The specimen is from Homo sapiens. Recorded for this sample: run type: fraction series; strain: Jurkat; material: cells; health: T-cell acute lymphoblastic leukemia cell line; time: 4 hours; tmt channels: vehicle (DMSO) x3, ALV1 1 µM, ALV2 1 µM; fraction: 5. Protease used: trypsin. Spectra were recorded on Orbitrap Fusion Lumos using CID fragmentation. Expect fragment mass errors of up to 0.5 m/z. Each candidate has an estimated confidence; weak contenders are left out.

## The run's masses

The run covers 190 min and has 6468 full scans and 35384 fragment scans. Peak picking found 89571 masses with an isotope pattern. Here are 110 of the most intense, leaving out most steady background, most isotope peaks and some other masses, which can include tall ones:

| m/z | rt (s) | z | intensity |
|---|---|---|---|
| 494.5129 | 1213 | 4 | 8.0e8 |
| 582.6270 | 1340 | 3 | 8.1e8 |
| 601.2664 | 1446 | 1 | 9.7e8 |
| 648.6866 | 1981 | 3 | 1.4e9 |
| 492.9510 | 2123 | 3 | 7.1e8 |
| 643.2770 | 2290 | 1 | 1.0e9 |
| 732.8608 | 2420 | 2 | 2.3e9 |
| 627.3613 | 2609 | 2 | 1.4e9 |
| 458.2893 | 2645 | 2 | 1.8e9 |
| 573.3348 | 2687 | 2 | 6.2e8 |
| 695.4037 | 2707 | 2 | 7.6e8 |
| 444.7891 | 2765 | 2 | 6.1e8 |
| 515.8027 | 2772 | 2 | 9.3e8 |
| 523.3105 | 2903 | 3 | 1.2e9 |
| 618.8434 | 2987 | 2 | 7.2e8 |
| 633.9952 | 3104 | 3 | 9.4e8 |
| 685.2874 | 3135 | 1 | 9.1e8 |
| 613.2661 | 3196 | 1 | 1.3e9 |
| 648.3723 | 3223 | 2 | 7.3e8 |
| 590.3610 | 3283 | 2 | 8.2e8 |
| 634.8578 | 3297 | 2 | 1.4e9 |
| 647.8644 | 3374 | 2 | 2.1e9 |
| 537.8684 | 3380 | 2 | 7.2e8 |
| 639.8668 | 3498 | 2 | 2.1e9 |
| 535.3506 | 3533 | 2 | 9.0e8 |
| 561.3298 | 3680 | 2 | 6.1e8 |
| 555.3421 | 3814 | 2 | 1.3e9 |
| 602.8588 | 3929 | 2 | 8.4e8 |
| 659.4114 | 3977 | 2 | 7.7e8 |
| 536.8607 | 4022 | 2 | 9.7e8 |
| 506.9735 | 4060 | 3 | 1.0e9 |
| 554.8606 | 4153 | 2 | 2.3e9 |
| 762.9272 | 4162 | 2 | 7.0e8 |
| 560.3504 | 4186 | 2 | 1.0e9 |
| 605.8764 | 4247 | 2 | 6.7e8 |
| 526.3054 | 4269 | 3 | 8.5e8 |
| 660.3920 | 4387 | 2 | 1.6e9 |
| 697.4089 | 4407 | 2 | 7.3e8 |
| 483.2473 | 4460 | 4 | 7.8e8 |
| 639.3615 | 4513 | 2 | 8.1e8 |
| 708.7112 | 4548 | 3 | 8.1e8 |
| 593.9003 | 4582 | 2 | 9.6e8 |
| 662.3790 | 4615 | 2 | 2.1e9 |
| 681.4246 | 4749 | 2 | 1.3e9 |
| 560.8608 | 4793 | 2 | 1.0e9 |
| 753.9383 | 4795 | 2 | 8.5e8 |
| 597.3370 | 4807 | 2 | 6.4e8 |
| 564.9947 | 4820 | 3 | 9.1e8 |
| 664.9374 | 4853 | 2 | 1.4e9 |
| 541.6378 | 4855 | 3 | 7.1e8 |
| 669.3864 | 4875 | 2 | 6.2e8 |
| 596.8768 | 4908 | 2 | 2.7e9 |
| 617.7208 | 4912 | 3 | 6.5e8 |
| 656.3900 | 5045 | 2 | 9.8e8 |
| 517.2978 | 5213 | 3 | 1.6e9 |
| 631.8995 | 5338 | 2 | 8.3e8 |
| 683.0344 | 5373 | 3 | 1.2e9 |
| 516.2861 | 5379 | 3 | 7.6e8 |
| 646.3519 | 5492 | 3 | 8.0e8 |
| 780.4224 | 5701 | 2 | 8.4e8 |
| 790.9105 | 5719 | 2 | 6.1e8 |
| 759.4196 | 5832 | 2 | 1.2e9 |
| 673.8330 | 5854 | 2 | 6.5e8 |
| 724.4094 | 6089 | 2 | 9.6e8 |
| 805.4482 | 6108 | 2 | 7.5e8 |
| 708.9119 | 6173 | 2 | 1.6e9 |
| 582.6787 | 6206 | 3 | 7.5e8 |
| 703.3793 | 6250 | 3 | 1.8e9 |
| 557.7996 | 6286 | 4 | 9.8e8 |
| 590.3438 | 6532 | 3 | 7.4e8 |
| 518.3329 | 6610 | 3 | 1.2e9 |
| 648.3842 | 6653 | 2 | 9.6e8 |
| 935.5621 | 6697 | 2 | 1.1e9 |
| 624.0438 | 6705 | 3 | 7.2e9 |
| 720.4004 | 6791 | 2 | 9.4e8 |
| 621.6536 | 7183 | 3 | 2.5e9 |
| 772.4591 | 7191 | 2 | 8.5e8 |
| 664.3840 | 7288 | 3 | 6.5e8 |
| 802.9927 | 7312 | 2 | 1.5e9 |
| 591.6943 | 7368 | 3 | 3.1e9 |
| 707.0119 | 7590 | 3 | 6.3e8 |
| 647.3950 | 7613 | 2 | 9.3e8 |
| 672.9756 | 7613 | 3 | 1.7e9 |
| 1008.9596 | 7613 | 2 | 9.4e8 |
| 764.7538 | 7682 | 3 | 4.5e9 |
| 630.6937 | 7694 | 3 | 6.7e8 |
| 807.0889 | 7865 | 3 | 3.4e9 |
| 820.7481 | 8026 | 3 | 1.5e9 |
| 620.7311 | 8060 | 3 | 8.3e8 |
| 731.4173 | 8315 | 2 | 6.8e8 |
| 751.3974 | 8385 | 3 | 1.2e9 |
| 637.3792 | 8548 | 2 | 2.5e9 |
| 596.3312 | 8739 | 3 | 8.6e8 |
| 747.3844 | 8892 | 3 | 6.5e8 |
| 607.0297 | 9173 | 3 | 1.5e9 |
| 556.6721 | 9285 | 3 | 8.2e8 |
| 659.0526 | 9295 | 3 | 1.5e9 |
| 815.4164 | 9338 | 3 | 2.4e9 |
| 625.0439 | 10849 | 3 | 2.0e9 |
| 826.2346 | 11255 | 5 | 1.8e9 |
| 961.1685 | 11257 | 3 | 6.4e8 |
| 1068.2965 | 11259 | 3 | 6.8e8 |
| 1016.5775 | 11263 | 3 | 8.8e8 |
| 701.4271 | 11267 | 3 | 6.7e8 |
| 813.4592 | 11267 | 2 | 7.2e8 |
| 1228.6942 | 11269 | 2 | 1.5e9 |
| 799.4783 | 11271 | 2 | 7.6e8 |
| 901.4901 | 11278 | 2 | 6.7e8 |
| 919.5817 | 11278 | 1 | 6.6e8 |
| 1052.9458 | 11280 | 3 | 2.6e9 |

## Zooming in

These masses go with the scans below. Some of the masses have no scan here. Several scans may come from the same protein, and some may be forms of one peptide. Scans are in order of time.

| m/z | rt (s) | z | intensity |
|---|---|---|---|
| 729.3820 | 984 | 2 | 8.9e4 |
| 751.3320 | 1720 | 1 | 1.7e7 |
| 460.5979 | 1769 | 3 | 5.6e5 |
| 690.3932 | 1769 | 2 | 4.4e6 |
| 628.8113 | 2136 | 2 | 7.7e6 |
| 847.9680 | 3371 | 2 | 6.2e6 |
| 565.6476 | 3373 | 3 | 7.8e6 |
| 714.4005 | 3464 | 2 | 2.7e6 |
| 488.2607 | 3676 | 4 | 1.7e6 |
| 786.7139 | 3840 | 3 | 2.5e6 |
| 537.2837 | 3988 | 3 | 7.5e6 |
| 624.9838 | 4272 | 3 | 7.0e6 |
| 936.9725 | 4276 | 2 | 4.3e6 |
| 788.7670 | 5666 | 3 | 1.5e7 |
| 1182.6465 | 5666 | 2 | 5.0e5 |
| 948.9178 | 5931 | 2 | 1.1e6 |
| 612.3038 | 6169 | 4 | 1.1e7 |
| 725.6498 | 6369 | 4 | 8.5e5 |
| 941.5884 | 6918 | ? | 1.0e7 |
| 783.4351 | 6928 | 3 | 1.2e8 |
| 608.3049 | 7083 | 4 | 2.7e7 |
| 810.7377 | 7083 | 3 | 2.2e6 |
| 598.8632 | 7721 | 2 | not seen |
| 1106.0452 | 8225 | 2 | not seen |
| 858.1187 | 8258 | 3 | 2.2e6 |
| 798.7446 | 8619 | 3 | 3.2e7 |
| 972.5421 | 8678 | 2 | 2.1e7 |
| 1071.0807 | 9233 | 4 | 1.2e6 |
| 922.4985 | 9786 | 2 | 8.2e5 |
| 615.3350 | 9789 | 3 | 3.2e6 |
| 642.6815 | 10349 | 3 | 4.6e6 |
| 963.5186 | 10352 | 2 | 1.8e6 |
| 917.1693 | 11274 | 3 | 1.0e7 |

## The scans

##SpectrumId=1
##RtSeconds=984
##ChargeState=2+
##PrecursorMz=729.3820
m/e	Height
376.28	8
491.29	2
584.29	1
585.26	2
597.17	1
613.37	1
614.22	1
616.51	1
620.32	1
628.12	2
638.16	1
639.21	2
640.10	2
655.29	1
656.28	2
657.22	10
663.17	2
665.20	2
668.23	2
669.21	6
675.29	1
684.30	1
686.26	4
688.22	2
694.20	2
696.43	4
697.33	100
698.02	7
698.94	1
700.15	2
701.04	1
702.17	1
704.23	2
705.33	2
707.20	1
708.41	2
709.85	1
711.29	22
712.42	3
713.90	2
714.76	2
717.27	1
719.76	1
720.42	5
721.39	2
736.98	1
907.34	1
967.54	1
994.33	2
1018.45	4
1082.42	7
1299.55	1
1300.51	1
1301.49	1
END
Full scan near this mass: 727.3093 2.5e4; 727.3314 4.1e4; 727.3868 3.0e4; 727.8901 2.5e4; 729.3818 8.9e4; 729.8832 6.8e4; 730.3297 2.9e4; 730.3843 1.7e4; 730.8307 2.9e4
Peak labels:
  376.28 y1
  1082.42 b8
Candidate sequences:
1. (+229.16)-SM(+15.99)SSVTEDK(+229.16), fairly high, 90%
Source protein: Krev interaction trapped protein 1 (KRIT1, O00522)

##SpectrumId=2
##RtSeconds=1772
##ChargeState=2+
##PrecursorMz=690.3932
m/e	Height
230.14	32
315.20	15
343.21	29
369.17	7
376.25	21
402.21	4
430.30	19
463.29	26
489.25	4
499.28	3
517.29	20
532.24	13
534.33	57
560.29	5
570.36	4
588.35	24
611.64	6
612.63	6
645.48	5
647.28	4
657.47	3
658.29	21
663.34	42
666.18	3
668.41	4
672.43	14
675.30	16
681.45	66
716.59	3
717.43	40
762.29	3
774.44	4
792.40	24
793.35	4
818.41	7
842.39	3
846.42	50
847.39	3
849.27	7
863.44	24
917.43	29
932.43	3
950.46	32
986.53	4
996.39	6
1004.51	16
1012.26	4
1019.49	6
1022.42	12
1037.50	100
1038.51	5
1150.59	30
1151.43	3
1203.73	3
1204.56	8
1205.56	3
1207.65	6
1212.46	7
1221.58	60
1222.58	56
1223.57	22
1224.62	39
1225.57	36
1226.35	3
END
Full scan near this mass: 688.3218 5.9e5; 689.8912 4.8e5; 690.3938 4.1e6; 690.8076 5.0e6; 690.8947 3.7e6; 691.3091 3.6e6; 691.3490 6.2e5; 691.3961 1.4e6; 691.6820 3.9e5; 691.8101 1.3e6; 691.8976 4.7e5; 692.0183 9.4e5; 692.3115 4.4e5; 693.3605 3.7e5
Peak labels:
  315.20 a1
  343.21 b1
  376.25 y1
  402.21 a2
  430.30 b2
  463.29 y2
  489.25 a3
  499.28 b3-H2O
  517.29 b3
  534.33 y3
  560.29 a4
  570.36 b4-H2O
  588.35 b4
  645.48 y4-H2O
  663.34 y4
  681.45 p-H2O(2+)
  717.43 b5
  774.44 y5-H2O
  792.40 y5
  793.35 y5 iso1
  818.41 a6
  846.42 b6
  847.39 b6 iso1
  863.44 y6
  917.43 b7
  932.43 y7-H2O
  950.46 y7
  986.53 b8-H2O
  1004.51 b8
  1019.49 y8-H2O
  1037.50 y8
  1038.51 y8 iso1
Candidate sequences:
1. (+229.16)-LSSAEEASK(+229.16), high, 99%
Source protein: Protein FRA10AC1 (FRA10AC1, Q70Z53)

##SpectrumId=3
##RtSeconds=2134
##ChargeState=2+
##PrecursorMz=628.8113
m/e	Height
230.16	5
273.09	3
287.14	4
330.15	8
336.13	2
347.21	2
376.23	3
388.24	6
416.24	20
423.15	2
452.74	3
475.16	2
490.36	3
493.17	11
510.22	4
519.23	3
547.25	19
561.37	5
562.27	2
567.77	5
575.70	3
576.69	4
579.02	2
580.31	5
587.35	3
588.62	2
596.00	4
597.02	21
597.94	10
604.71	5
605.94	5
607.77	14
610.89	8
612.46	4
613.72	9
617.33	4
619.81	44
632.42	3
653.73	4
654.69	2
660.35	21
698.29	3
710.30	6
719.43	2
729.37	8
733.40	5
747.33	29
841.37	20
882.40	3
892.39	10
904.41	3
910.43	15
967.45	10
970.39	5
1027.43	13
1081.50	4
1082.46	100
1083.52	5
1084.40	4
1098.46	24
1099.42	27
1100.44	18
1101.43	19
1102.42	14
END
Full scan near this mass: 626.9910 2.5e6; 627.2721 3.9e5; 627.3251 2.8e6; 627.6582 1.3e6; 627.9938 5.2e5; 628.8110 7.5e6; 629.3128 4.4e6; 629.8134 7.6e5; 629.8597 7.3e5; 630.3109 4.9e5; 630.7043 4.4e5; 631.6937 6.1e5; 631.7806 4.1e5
Peak labels:
  273.09 y2-NH3
  287.14 b1
  330.15 y3-NH3
  347.21 y3
  388.24 a2
  416.24 b2
  493.17 y4-NH3
  510.22 y4
  519.23 a3
  547.25 b3
  580.31 y5-NH3
  619.81 p-H2O(2+)
  660.35 b4
  710.30 y6
  729.37 b5-H2O
  747.33 b5
  841.37 y7
  882.40 a6
  892.39 b6-H2O
  910.43 b6
  967.45 b7
  970.39 y8
  1082.46 b8
  1083.52 b8 iso1
Candidate sequences:
1. (+229.16)-GEMLSYGDR, high, 99%
Source protein: Queuosine 5'-phosphate N-glycosylase/hydrolase (QNG1, Q5T6V5)

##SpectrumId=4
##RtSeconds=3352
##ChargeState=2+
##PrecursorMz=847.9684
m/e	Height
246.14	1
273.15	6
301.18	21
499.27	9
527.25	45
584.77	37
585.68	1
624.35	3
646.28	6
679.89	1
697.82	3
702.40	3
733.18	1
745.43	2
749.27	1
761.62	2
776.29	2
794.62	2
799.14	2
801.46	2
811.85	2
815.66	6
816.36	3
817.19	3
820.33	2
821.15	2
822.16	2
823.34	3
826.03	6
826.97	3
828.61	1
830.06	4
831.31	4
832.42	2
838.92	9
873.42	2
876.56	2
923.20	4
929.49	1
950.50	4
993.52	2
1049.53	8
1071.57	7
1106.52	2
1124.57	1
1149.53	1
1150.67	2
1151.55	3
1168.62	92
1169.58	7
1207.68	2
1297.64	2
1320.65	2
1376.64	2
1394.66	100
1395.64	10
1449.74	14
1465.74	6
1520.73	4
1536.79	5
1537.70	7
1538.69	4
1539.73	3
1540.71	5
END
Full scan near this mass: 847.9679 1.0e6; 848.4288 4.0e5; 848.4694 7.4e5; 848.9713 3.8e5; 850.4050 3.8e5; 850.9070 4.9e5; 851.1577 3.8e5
Peak labels:
  246.14 y2
  273.15 a1
  301.18 b1
  499.27 a3
  527.25 b3
  584.77 y11(2+)
  624.35 b4
  646.28 y6
  697.82 y13(2+)
  745.43 y7
  838.92 p-H2O(2+)
  950.50 b7
  1049.53 b8
  1071.57 y10
  1106.52 b9
  1151.55 y11-NH3
  1168.62 y11
  1169.58 y11 iso1
  1207.68 b10
  1297.64 y12
  1320.65 b11
  1376.64 y13-H2O
  1394.66 y13
  1395.64 y13 iso1
  1449.74 b12
  1520.73 b13
Candidate sequences:
1. (+229.16)-APEPPTQVGTLEAR, high, 99%
Source protein: Transmembrane protein C16orf54 (C16orf54, Q6UWD8)

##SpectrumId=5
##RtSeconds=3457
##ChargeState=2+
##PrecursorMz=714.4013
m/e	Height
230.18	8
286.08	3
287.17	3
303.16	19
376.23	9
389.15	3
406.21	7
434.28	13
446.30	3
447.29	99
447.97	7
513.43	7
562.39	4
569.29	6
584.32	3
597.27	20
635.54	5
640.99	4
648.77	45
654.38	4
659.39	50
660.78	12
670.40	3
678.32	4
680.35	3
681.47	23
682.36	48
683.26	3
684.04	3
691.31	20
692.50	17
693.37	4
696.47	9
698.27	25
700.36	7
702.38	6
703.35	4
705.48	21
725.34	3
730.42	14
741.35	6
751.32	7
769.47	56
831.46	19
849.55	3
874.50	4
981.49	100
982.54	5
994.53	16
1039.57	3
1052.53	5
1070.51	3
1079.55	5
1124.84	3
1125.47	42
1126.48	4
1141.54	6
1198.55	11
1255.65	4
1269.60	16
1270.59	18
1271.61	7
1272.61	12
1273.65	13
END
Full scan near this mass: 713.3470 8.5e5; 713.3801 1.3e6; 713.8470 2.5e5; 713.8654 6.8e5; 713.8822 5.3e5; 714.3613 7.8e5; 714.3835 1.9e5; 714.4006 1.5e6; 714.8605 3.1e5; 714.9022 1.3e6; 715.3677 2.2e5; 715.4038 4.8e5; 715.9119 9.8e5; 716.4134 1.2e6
Peak labels:
  287.17 b1
  376.23 y1
  406.21 a2
  434.28 b2
  447.29 y2
  562.39 y3
  569.29 a3
  597.27 b3
  659.39 y4
  670.40 a4
  680.35 b4-H2O
  698.27 b4
  705.48 p-H2O(2+)
  730.42 y5
  751.32 b5-H2O
  769.47 b5
  831.46 y6
  981.49 b7
  982.54 b7 iso1
  994.53 y7
  1052.53 b8
  1141.54 y8
Candidate sequences:
1. (+229.16)-GFYTAPDAK(+229.16), high, 99%
Source protein: Krev interaction trapped protein 1 (KRIT1, O00522)

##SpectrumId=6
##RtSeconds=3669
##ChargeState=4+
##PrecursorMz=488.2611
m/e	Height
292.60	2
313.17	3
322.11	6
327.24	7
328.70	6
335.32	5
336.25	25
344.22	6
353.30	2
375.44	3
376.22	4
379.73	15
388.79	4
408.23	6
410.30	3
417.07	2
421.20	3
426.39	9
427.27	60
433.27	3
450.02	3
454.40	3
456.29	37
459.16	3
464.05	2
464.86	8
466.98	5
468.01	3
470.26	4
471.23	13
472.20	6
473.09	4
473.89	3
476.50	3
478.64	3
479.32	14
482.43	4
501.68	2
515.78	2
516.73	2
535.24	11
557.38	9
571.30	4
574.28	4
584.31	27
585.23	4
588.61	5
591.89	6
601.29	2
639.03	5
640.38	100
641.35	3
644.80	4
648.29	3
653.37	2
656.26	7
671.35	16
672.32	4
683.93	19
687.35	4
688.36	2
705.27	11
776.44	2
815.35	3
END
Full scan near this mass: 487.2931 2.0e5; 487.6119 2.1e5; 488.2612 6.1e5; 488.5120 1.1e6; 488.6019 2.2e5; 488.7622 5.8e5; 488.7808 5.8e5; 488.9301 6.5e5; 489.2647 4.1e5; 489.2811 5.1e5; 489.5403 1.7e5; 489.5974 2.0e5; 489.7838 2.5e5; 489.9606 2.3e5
Peak labels:
  336.25 b5(2+)
  427.27 y10(3+)
  456.29 y11(3+)
  471.23 b3
  535.24 y8(2+)
  557.38 b9-H2O(2+)
  584.31 b4
  585.23 b4 iso1
  640.38 y10(2+)
  653.37 b5-H2O
  656.26 y5
  671.35 b5
  672.32 b5 iso1
  683.93 y11(2+)
Candidate sequences:
1. (+229.16)-SPGLSPLLHYPSC(+57.02)HR, high, 99%
Source protein: Tetratricopeptide repeat protein 31 (TTC31, Q49AM3)

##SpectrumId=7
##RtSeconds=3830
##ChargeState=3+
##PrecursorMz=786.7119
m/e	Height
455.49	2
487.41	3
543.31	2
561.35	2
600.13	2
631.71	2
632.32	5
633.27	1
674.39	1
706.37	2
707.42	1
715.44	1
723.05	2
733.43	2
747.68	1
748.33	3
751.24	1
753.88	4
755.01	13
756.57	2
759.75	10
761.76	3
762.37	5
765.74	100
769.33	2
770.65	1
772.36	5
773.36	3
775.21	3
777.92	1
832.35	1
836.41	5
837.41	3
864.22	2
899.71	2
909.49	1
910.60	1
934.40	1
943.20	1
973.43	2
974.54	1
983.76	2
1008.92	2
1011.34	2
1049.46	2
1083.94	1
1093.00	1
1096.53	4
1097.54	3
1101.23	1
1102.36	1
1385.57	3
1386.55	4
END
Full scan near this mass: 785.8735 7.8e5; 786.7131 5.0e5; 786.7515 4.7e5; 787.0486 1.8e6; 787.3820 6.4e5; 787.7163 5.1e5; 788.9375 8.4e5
Peak labels:
  487.41 y9(2+)
  632.32 y6
  633.27 y6 iso1
  706.37 b4
  707.42 b4 iso1
  761.76 b11(2+)
  836.41 y8
  973.43 y9
  1049.46 b17(2+)
  1096.53 b8
  1097.54 b8 iso1
  1385.57 b10
Candidate sequences:
1. (+229.16)-LSIYSTSDC(+57.02)EHGM(+15.99)ASVISR, high, 99%
Source protein: Gamma-tubulin complex component 2 (TUBGCP2, Q9BSJ2)

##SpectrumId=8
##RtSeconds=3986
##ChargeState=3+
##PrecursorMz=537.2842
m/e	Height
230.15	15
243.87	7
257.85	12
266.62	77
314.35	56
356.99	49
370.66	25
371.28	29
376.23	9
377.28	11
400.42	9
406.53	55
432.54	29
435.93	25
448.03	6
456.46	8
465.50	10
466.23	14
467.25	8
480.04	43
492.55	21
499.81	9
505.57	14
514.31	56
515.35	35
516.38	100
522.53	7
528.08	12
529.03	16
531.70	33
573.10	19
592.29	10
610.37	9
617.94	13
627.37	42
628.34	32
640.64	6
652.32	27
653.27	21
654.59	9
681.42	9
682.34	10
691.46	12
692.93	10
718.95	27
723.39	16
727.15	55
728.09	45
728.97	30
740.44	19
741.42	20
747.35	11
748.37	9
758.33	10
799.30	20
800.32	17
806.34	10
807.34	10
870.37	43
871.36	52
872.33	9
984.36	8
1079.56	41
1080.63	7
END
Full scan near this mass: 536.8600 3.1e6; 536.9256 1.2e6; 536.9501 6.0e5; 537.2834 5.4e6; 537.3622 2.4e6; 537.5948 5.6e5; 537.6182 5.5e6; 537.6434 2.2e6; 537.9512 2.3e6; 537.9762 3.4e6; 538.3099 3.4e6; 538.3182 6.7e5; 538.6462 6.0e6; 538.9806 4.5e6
Peak labels:
  257.85 b2(2+)
  314.35 b3(2+)
  370.66 b4(2+)
  377.28 b1
  400.42 y6(2+)
  406.53 b5(2+)
  435.93 y7(2+)
  466.23 y3
  480.04 b6(2+)
  492.55 y8(2+)
  514.31 b2
  531.70 p-H2O(3+)
  573.10 b8(2+)
  627.37 b3
  652.32 y5
  654.59 b9(2+)
  740.44 b4
  799.30 y6
  870.37 y7
Candidate sequences:
1. (+229.16)-FHLIAM(+15.99)DAYQR, high, 99%
Source protein: Protein FRA10AC1 (FRA10AC1, Q70Z53)

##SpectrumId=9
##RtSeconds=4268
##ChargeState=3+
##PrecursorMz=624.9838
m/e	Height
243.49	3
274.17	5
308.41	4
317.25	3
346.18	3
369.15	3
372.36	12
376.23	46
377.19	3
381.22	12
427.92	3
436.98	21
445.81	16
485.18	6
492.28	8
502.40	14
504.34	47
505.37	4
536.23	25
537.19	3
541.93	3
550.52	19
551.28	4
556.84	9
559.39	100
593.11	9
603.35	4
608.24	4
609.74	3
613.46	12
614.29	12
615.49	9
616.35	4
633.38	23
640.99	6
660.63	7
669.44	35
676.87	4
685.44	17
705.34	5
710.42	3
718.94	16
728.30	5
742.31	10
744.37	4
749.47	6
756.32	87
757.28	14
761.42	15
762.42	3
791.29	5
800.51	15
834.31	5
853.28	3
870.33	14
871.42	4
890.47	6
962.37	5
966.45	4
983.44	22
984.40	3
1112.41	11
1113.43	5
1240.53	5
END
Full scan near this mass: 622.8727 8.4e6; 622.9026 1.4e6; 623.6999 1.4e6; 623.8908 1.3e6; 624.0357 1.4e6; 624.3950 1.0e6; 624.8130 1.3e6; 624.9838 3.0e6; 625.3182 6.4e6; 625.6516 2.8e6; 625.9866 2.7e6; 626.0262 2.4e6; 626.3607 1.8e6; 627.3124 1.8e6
Peak labels:
  274.17 b2
  317.25 y3(2+)
  376.23 y1
  377.19 y1 iso1
  381.22 y4(2+)
  445.81 y5(2+)
  492.28 b8(2+)
  502.40 y6(2+)
  504.34 y2
  505.37 y2 iso1
  536.23 b4
  537.19 b4 iso1
  550.52 y7-H2O(2+)
  556.84 b9(2+)
  559.39 y7(2+)
  593.11 b5
  633.38 y3
  640.99 y8(2+)
  669.44 y9(2+)
  685.44 b11(2+)
  718.94 y10(2+)
  744.37 y4-NH3
  749.47 b12(2+)
  756.32 b6
  757.28 b6 iso1
  761.42 y4
  762.42 y4 iso1
  800.51 y11(2+)
  870.33 b7
  890.47 y5
  966.45 b8-NH3
  983.44 b8
  984.40 b8 iso1
  1112.41 b9
  1113.43 b9 iso1
  1240.53 b10
Candidate sequences:
1. LC(+57.02)YVGYNIEQEQK(+229.16), high, 99%
Source protein: Actin-related protein 2 (ACTR2, P61160)

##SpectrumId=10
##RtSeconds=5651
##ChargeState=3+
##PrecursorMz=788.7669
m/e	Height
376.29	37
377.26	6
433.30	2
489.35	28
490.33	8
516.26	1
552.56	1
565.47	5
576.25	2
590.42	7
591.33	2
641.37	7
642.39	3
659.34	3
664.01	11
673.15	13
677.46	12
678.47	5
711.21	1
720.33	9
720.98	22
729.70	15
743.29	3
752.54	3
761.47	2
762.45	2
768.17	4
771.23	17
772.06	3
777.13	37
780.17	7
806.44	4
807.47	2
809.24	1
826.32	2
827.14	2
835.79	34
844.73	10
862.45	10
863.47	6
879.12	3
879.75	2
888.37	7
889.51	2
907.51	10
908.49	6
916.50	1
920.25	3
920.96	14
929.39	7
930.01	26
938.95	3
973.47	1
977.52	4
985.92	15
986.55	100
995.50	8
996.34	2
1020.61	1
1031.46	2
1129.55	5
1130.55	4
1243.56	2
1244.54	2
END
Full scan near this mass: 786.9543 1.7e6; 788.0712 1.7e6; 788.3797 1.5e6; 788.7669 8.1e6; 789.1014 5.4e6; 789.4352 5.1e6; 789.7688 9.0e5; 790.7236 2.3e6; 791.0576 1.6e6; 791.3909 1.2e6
Peak labels:
  376.29 y1
  377.26 y1 iso1
  489.35 y2
  490.33 y2 iso1
  565.47 b9(2+)
  590.42 y3
  591.33 y3 iso1
  664.01 b11-H2O(2+)
  673.15 b11(2+)
  677.46 y4
  678.47 y4 iso1
  720.33 b12-H2O(2+)
  729.70 b12(2+)
  806.44 y5
  807.47 y5 iso1
  835.79 b14-H2O(2+)
  844.73 b14(2+)
  862.45 b6
  863.47 b6 iso1
  879.12 b15-H2O(2+)
  907.51 y6
  908.49 y6 iso1
  985.92 b17-H2O(2+)
  1020.61 y7
  1129.55 b9
  1130.55 b9 iso1
  1243.56 b10
  1244.54 b10 iso1
Candidate sequences:
1. (+229.16)-QM(+15.99)ASQAPAVNTLTESTLK(+229.16), high, 99%
Source protein: Nuclear pore complex protein Nup214 (NUP214, P35658)

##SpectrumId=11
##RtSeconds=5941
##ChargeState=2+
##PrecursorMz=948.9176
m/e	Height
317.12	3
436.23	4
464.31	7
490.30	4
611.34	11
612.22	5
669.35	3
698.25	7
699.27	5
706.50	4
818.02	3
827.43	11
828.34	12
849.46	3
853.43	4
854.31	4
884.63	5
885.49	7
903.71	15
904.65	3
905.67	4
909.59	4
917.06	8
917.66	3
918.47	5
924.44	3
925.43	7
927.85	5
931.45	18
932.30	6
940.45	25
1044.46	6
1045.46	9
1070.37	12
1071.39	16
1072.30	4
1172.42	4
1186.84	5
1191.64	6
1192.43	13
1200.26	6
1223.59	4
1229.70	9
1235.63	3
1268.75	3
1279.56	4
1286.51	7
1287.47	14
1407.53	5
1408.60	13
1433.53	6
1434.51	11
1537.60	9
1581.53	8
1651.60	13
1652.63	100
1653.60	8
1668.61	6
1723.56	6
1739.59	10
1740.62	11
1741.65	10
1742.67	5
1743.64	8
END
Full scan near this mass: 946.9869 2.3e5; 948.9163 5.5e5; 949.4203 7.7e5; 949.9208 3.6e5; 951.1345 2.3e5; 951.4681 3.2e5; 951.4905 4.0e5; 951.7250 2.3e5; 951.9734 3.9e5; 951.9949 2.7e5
Peak labels:
  317.12 b1
  436.23 a2
  464.31 b2
  490.30 y4
  611.34 b3
  612.22 b3 iso1
  698.25 b4
  706.50 y6
  827.43 b5
  853.43 y7
  884.63 b6
  1044.46 b7
  1070.37 y9
  1191.64 b8
  1286.51 y11
  1407.53 b10
  1433.53 y12
  1651.60 b12
Candidate sequences:
1. (+229.16)-SFFSEGC(+57.02)FSEEDAR, high, 99%
Source protein: SH3 domain and tetratricopeptide repeat-containing protein 1 (SH3TC1, Q8TE82)

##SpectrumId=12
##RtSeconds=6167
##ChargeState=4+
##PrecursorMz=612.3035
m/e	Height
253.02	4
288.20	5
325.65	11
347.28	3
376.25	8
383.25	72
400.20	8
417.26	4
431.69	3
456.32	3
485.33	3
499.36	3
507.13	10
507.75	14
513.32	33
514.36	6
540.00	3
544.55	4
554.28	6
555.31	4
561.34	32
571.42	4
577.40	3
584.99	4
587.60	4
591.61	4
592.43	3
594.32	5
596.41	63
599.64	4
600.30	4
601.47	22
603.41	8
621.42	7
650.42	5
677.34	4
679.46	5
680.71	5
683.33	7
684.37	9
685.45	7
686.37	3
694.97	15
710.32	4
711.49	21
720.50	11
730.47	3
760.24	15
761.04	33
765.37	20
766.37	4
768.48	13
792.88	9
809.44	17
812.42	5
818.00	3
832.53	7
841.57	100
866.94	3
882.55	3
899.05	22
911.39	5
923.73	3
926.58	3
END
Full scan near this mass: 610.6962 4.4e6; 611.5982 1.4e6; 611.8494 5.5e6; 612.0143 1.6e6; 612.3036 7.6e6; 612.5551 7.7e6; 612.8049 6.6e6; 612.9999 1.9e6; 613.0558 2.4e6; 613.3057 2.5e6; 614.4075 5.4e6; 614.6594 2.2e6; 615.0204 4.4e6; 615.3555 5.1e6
Peak labels:
  288.20 y2
  325.65 b4(2+)
  383.25 b5(2+)
  417.26 y3
  485.33 a3
  513.32 b3
  514.36 b3 iso1
  554.28 y4
  561.34 y13(3+)
  603.41 y9(2+)
  621.42 b9(2+)
  650.42 b4
  683.33 y5
  694.97 b10(2+)
  711.49 y11(2+)
  720.50 b16(3+)
  765.37 b5
  766.37 b5 iso1
  768.48 b11(2+)
  792.88 y12(2+)
  812.42 y6
  818.00 b12(2+)
  841.57 y13(2+)
  882.55 b13(2+)
  899.05 y14(2+)
  911.39 y7
Candidate sequences:
1. (+229.16)-GIIHDPYSEFM(+15.99)VEEHELR, high, 99%
Source protein: Gamma-tubulin complex component 2 (TUBGCP2, Q9BSJ2)

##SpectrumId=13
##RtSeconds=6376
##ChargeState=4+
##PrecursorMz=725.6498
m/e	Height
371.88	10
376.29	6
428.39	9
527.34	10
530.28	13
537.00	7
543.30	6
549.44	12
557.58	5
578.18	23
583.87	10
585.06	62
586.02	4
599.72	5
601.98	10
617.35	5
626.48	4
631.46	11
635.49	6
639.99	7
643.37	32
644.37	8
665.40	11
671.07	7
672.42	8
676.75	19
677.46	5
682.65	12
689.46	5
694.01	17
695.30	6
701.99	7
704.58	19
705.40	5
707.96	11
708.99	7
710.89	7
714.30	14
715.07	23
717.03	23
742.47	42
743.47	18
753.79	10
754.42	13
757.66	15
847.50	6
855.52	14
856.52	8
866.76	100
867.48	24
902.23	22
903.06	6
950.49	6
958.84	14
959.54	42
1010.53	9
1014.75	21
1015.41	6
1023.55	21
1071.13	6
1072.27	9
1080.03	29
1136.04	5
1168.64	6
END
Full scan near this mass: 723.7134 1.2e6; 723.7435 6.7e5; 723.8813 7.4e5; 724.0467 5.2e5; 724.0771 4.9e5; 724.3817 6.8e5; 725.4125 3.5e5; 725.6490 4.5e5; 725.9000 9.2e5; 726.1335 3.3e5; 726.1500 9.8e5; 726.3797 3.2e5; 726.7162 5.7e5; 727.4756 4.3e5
Peak labels:
  371.88 b5(2+)
  530.28 b3
  537.00 y9(2+)
  578.18 y15(3+)
  585.06 b9(2+)
  601.98 y16(3+)
  643.37 b4
  644.37 b4 iso1
  682.65 y18(3+)
  742.47 b5
  743.47 b5 iso1
  753.79 y13(2+)
  855.52 b6
  856.52 b6 iso1
  866.76 y15(2+)
  902.23 y16(2+)
  958.84 y17(2+)
  1080.03 y19(2+)
Candidate sequences:
1. (+229.16)-SVNLVLQNAPQPHSLPAQTSHYLR, fairly high, 90%
Source protein: SH3 domain and tetratricopeptide repeat-containing protein 1 (SH3TC1, Q8TE82)

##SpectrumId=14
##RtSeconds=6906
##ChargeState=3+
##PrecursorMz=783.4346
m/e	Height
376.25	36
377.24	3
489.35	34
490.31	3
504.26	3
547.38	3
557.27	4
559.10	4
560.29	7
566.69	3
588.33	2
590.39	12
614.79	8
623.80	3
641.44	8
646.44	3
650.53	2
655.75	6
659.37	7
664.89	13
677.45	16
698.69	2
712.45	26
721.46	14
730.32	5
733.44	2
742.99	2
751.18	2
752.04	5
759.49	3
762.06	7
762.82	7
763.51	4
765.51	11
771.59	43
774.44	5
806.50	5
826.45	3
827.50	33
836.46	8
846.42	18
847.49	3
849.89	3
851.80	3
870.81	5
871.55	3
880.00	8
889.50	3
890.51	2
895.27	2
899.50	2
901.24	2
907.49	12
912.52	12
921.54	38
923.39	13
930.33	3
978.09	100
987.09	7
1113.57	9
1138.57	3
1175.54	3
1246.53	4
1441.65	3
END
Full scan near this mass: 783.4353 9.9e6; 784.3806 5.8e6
Compared with scan 10, the neutral mass is about 16.00 Da lighter. Shared peaks include that scan's y1, y2, y3, y4, y5 and y6. Moved by the same mass, divided by the ion's charge: that scan's b6 to 846.42, b9 to 1113.57, b9(2+) to 557.27, b11(2+) to 664.89, b12(2+) to 721.46.
Peak labels:
  376.25 y1
  377.24 y1 iso1
  489.35 y2
  490.31 y2 iso1
  557.27 b9(2+)
  560.29 b3
  590.39 y3
  664.89 b11(2+)
  677.45 y4
  712.45 b12-H2O(2+)
  721.46 b12(2+)
  752.04 y12(2+)
  771.59 b13(2+)
  806.50 y5
  827.50 b14-H2O(2+)
  836.46 b14(2+)
  846.42 b6
  847.49 b6 iso1
  880.00 b15(2+)
  889.50 y6-H2O
  907.49 y6
  921.54 b16-H2O(2+) or y16-H2O(2+)
  978.09 b17-H2O(2+)
  1113.57 b9
  1441.65 b12
Candidate sequences:
1. (+229.16)-QMASQAPAVNTLTESTLK(+229.16), high, 99%
Source protein: Nuclear pore complex protein Nup214 (NUP214, P35658)

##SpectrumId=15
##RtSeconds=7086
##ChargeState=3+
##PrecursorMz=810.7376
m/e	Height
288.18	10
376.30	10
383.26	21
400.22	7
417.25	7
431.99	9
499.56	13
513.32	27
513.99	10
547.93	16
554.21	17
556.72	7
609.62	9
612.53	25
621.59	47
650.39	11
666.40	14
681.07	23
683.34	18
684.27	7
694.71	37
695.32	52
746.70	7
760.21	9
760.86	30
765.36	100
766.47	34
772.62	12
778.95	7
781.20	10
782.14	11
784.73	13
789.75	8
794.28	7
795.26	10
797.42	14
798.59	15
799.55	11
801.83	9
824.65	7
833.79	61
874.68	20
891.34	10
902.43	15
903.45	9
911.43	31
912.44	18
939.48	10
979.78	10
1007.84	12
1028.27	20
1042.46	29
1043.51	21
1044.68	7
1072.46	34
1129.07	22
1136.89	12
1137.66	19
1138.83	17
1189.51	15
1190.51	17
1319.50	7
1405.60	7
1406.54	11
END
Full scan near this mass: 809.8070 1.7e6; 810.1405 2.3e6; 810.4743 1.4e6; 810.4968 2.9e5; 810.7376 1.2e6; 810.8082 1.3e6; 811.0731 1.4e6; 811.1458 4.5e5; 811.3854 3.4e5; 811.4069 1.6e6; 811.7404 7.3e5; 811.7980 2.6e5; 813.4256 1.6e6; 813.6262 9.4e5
Against scan 12, this peptide measures about 15.99 Da lighter. Shared peaks include scan 12's b5, b9(2+), b10(2+), y2, y3, y4, y5 and y7. Shifted by that mass, divided by the ion's charge: scan 12's b11(2+) to 760.86, b13(2+) to 874.68, y12(2+) to 784.73, y13(2+) to 833.79, y14(2+) to 891.34.
Peak labels:
  288.18 y2
  383.26 b5(2+) or b2-NH3
  417.25 y3
  431.99 b6(2+)
  513.32 b3
  554.21 y4
  556.72 b8(2+)
  612.53 b9-H2O(2+)
  621.59 b9(2+)
  650.39 b4
  683.34 y5
  684.27 y5 iso1
  695.32 b10(2+)
  760.86 b11(2+)
  765.36 b5
  766.47 b5 iso1
  784.73 y12(2+)
  794.28 y6-H2O
  833.79 y13(2+)
  874.68 b13(2+)
  891.34 y14(2+)
  911.43 y7
  912.44 y7 iso1
  1042.46 y8
  1043.51 y8 iso1
  1072.46 y17(2+) or b16(2+)
  1189.51 y9
  1405.60 y11
Candidate sequences:
1. (+229.16)-GIIHDPYSEFMVEEHELR, high, 99%
Source protein: Gamma-tubulin complex component 2 (TUBGCP2, Q9BSJ2)

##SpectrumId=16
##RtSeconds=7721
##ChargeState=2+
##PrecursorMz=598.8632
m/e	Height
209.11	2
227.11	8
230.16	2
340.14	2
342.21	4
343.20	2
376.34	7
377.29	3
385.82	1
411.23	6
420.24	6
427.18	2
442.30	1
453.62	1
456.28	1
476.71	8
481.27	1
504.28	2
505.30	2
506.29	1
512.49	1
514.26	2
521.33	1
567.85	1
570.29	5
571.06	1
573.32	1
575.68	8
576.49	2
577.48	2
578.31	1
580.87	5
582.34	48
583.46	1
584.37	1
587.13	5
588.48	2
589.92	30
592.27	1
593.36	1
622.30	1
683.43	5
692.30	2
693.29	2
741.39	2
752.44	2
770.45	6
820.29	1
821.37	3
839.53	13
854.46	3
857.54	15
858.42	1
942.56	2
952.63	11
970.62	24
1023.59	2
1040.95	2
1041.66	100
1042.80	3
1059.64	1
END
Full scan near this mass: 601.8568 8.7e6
Peak labels:
  209.11 y2-H2O
  227.11 y2
  343.20 b1
  427.18 y4
  570.29 b3
  589.92 p-H2O(2+)
  683.43 b4
  770.45 b5
  839.53 b6-H2O
  854.46 y8
  857.54 b6
  858.42 b6 iso1
  952.63 b7-H2O
  970.62 b7
  1023.59 b8-H2O
  1041.66 b8
  1042.80 b8 iso1
Candidate sequences:
1. (+229.16)-IINLSSLAH, high, 99%
Source protein: Retinol dehydrogenase 13 (RDH13, Q8NBN7)

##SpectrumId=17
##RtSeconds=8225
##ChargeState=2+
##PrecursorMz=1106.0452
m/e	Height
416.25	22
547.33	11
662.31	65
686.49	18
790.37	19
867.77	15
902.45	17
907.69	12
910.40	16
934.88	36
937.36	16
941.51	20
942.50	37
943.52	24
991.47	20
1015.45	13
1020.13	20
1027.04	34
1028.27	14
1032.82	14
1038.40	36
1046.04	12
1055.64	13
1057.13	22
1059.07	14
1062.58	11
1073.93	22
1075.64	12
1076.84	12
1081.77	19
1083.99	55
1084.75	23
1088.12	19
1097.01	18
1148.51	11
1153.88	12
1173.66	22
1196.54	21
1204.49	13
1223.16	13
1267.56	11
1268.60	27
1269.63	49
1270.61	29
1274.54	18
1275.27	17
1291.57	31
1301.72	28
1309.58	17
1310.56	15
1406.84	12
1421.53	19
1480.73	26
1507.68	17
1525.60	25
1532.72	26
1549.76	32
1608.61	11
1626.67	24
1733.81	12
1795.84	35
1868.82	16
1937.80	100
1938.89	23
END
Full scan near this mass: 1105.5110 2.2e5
Peak labels:
  416.25 b2
  547.33 b3
  662.31 b4
  686.49 y6
  790.37 b5
  902.45 y8
  937.36 b6
  1015.45 y9
  1038.40 b7
  1097.01 p-H2O(2+)
  1173.66 y11
  1196.54 b9
  1274.54 y12
  1291.57 b10-H2O
  1309.58 b10
  1310.56 b10 iso1
  1507.68 b12-H2O
  1525.60 b12
  1532.72 y14-NH3
  1549.76 y14
  1626.67 b13
  1795.84 y16
  1937.80 b16
  1938.89 b16 iso1
Candidate sequences:
1. (+229.16)-ADMDQFTASISETPVDVR, high, 99%
Source protein: Amyloid beta precursor like protein 2 (APLP2, Q06481)

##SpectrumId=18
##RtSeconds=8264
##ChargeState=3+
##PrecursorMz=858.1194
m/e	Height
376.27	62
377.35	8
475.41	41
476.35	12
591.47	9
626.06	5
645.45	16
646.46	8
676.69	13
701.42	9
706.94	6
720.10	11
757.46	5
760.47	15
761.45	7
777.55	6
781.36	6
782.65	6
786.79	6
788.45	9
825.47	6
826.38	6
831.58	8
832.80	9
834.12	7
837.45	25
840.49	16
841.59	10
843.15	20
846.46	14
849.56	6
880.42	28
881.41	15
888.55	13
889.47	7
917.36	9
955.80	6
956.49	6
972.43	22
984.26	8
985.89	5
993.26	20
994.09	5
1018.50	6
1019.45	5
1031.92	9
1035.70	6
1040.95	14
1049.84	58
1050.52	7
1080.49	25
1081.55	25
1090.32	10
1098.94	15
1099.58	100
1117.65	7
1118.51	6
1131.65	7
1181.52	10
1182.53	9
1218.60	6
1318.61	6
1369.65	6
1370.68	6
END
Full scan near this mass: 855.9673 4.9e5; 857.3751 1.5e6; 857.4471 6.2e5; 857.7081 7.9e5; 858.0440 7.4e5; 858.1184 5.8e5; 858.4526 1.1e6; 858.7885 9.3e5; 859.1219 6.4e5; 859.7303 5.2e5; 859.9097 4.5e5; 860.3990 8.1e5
Peak labels: no ion series assigned
Candidate sequences: unknown

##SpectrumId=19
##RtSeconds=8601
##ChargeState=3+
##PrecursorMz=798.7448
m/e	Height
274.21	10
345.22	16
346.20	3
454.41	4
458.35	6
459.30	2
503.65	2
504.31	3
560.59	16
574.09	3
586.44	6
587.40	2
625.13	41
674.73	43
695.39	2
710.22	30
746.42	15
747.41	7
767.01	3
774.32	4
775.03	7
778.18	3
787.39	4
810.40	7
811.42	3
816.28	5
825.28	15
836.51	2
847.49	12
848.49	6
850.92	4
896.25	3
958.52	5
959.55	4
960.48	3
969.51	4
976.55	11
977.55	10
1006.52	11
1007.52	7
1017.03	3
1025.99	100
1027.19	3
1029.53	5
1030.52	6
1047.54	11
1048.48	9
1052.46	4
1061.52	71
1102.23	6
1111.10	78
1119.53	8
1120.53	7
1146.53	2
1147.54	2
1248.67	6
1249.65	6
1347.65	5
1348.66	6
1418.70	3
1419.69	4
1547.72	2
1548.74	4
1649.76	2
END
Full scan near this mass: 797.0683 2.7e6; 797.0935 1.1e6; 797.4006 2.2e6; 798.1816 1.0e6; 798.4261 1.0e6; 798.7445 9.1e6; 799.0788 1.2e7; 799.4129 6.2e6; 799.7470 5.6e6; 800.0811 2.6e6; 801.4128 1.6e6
Peak labels:
  274.21 y2
  345.22 y3
  458.35 y4
  459.30 y4 iso1
  504.31 b2-NH3
  560.59 b8(2+)
  574.09 y10(2+)
  586.44 y5
  587.40 y5 iso1
  625.13 b9(2+)
  674.73 b10(2+)
  695.39 b4
  710.22 b11(2+)
  746.42 y6
  747.41 y6 iso1
  774.32 b12(2+)
  810.40 b5
  811.42 b5 iso1
  825.28 b13(2+)
  847.49 y7
  848.49 y7 iso1
  850.92 y15(2+)
  958.52 y8-H2O
  976.55 y8
  1006.52 b7
  1007.52 b7 iso1
  1025.99 b16(2+)
  1029.53 y9-H2O
  1030.52 y9-NH3
  1047.54 y9
  1048.48 y9 iso1
  1119.53 b8
  1120.53 b8 iso1
  1146.53 y10
  1248.67 b9
  1347.65 b10
  1418.70 b11
  1547.72 b12
Candidate sequences:
1. (+229.16)-QYSSDPVIEVAETC(+57.02)QLAVR, high, 99%
Source protein: Deoxyhypusine hydroxylase (DOHH, Q9BU89)

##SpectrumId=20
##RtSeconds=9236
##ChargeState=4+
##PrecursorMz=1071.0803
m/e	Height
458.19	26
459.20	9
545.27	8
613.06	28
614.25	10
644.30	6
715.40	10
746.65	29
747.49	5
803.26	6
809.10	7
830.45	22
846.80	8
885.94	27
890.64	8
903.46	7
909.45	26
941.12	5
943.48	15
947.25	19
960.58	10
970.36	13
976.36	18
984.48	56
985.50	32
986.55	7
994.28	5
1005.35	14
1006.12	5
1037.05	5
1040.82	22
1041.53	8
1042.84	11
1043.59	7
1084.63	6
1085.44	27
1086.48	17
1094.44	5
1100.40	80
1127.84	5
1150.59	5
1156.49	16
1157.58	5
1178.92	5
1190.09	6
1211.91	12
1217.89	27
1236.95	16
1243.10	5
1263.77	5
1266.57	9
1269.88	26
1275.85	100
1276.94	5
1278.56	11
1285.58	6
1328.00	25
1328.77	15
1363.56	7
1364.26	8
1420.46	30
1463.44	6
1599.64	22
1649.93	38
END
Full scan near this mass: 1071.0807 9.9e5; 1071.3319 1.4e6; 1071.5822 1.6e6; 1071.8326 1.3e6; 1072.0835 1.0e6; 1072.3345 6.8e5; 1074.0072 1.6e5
Peak labels:
  458.19 y4
  459.20 y4 iso1
  613.06 b7(2+)
  715.40 y7
  746.65 b10(2+)
  846.80 b12(2+)
  890.64 b13(2+)
  984.48 y10
  985.50 y10 iso1
  1005.35 b16(2+) or y21-H2O(2+)
  1040.82 b17(2+)
  1085.44 y11
  1086.48 y11 iso1
  1156.49 y12
  1157.58 y12 iso1
  1278.56 b22(2+)
  1285.58 y13
  1328.00 b23(2+)
  1363.56 b24(2+)
  1463.44 b26(2+)
Candidate sequences:
1. (+229.16)-K(+229.16)EPVLAQPAVSNSGTAASSTSLVALSAEATPATTGVPDAR, fairly high, 90%
Source protein: Nuclear pore complex protein Nup214 (NUP214, P35658)

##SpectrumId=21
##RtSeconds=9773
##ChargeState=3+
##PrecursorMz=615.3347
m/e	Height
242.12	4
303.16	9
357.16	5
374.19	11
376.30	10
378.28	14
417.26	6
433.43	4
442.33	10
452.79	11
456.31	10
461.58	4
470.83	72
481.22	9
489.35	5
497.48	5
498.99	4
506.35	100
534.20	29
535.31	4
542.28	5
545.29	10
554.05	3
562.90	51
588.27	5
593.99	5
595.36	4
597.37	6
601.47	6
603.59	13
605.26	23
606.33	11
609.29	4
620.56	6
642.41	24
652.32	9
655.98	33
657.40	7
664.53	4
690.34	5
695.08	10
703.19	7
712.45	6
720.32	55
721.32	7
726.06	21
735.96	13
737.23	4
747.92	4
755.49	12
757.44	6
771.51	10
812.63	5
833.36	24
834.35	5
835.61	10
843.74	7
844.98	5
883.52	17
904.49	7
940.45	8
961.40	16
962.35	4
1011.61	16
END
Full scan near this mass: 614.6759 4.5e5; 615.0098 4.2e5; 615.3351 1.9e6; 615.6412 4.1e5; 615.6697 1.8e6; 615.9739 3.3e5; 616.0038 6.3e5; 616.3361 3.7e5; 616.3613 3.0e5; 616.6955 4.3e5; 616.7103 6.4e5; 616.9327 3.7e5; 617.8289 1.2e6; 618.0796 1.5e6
Peak labels:
  303.16 y2
  357.16 y3-NH3
  374.19 y3
  378.28 b5(2+)
  417.26 y7(2+)
  442.33 b2
  452.79 y8(2+)
  470.83 b7(2+)
  481.22 y9(2+)
  506.35 b8(2+)
  534.20 y4
  535.31 y4 iso1
  545.29 y10(2+)
  562.90 b9(2+)
  588.27 y5-NH3
  605.26 y5
  606.33 y5 iso1
  642.41 b4
  655.98 b11(2+)
  720.32 y6
  721.32 y6 iso1
  735.96 b12(2+)
  755.49 b5
  771.51 b13(2+)
  833.36 y7
  834.35 y7 iso1
  835.61 b14(2+)
  883.52 b6
  904.49 y8
  940.45 b7
  961.40 y9
  962.35 y9 iso1
  1011.61 b8
Candidate sequences:
1. (+229.16)-LVAELQGALDAC(+57.02)AQR, high, 99%
Source protein: Tubulin epsilon and delta complex protein 2 (TEDC2, Q7L2K0)

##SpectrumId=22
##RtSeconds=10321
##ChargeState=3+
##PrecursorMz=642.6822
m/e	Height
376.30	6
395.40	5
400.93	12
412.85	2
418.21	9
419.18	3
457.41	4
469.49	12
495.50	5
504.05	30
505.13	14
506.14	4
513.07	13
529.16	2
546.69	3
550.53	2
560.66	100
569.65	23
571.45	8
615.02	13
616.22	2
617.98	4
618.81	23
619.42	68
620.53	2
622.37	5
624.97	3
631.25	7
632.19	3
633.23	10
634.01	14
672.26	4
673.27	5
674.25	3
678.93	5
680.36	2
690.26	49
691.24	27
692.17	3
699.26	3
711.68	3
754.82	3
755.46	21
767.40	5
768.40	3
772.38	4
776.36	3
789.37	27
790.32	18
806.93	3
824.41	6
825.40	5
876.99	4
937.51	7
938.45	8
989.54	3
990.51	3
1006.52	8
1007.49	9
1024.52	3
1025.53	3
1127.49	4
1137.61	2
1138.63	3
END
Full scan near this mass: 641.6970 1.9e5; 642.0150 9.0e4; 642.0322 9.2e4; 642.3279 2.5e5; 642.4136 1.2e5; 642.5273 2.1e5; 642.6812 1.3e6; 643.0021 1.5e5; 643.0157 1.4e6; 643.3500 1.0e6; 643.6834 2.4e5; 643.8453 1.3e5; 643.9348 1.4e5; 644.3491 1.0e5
Peak labels:
  418.21 y3
  419.18 y3 iso1
  469.49 b6(2+)
  504.05 b7-H2O(2+)
  513.07 b7(2+)
  560.66 b8-H2O(2+)
  569.65 b8(2+)
  618.81 b9(2+)
  633.23 y5
  672.26 y6-H2O
  673.27 y6-NH3
  674.25 y6-NH3 iso1
  690.26 y6
  691.24 y6 iso1
  789.37 y7
  824.41 b5
  937.51 b6
  989.54 y9
  1006.52 b7-H2O
  1007.49 b7-NH3
  1024.52 b7
  1137.61 b8
Candidate sequences:
1. (+229.16)-YNFLGISIVGQSNER, high, 99%
Source protein: Segment polarity protein dishevelled homolog DVL-3 (DVL3, Q92997) (or a close relative)

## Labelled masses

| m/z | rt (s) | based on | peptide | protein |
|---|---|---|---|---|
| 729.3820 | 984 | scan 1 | (+229.16)-SM(+15.99)SSVTEDK(+229.16) | KRIT1 |
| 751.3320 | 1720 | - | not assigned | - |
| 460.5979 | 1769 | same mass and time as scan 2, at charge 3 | (+229.16)-LSSAEEASK(+229.16) | FRA10AC1 |
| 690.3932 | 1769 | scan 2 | (+229.16)-LSSAEEASK(+229.16) | FRA10AC1 |
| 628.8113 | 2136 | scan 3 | (+229.16)-GEMLSYGDR | QNG1 |
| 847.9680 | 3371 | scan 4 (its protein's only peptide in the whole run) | (+229.16)-APEPPTQVGTLEAR | C16orf54 (rests on one peptide) |
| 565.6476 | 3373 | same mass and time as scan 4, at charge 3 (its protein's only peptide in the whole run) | (+229.16)-APEPPTQVGTLEAR | C16orf54 (rests on one peptide) |
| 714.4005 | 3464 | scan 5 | (+229.16)-GFYTAPDAK(+229.16) | KRIT1 |
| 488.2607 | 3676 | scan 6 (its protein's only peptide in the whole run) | (+229.16)-SPGLSPLLHYPSC(+57.02)HR | TTC31 (rests on one peptide) |
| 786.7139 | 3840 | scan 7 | (+229.16)-LSIYSTSDC(+57.02)EHGM(+15.99)ASVISR | TUBGCP2 |
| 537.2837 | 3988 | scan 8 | (+229.16)-FHLIAM(+15.99)DAYQR | FRA10AC1 |
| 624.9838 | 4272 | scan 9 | LC(+57.02)YVGYNIEQEQK(+229.16) | ACTR2 |
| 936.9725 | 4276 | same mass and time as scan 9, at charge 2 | LC(+57.02)YVGYNIEQEQK(+229.16) | ACTR2 |
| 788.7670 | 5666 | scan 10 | (+229.16)-QM(+15.99)ASQAPAVNTLTESTLK(+229.16) | NUP214 |
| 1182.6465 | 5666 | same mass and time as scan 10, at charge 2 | (+229.16)-QM(+15.99)ASQAPAVNTLTESTLK(+229.16) | NUP214 |
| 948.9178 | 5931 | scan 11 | (+229.16)-SFFSEGC(+57.02)FSEEDAR | SH3TC1 |
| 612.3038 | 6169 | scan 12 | (+229.16)-GIIHDPYSEFM(+15.99)VEEHELR | TUBGCP2 |
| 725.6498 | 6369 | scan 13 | (+229.16)-SVNLVLQNAPQPHSLPAQTSHYLR | SH3TC1 |
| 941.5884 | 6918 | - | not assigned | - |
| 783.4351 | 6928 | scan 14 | (+229.16)-QMASQAPAVNTLTESTLK(+229.16) | NUP214 |
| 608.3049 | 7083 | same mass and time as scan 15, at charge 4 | (+229.16)-GIIHDPYSEFMVEEHELR | TUBGCP2 |
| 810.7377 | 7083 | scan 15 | (+229.16)-GIIHDPYSEFMVEEHELR | TUBGCP2 |
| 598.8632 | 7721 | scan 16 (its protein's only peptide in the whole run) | (+229.16)-IINLSSLAH | RDH13 (rests on one peptide) |
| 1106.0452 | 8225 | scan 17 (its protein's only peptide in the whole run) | (+229.16)-ADMDQFTASISETPVDVR | APLP2 (rests on one peptide) |
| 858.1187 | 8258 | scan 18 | not assigned | - |
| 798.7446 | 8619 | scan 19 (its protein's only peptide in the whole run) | (+229.16)-QYSSDPVIEVAETC(+57.02)QLAVR | DOHH (rests on one peptide) |
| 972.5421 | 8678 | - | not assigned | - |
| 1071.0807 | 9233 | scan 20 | (+229.16)-K(+229.16)EPVLAQPAVSNSGTAASSTSLVALSAEATPATTGVPDAR | NUP214 |
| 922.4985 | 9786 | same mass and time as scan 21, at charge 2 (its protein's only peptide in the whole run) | (+229.16)-LVAELQGALDAC(+57.02)AQR | TEDC2 (rests on one peptide) |
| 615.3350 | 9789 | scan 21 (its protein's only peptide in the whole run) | (+229.16)-LVAELQGALDAC(+57.02)AQR | TEDC2 (rests on one peptide) |
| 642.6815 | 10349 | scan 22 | (+229.16)-YNFLGISIVGQSNER | DVL3 (or a close relative) |
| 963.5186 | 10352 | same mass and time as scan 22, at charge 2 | (+229.16)-YNFLGISIVGQSNER | DVL3 (or a close relative) |
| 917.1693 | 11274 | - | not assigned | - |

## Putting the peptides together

- Scans 1 and 5: 2 peptides of Krev interaction trapped protein 1 (KRIT1, O00522). These scans cover residues 274-282 and 542-550 of its 736 residues.
- Scans 2 and 8: 2 peptides of Protein FRA10AC1 (FRA10AC1, Q70Z53). These scans cover residues 66-76 and 250-258 of its 315 residues.
- Scans 7, 12 and 15: 2 peptides of Gamma-tubulin complex component 2 (TUBGCP2, Q9BSJ2). These scans cover residues 398-415 and 840-858 of its 902 residues.
- Scans 10, 14 and 20: 2 peptides of Nuclear pore complex protein Nup214 (NUP214, P35658). These scans cover residues 1100-1117 and 1539-1578 of its 2090 residues.
- Scans 11 and 13: 2 peptides of SH3 domain and tetratricopeptide repeat-containing protein 1 (SH3TC1, Q8TE82). These scans cover residues 384-397 and 747-770 of its 1336 residues.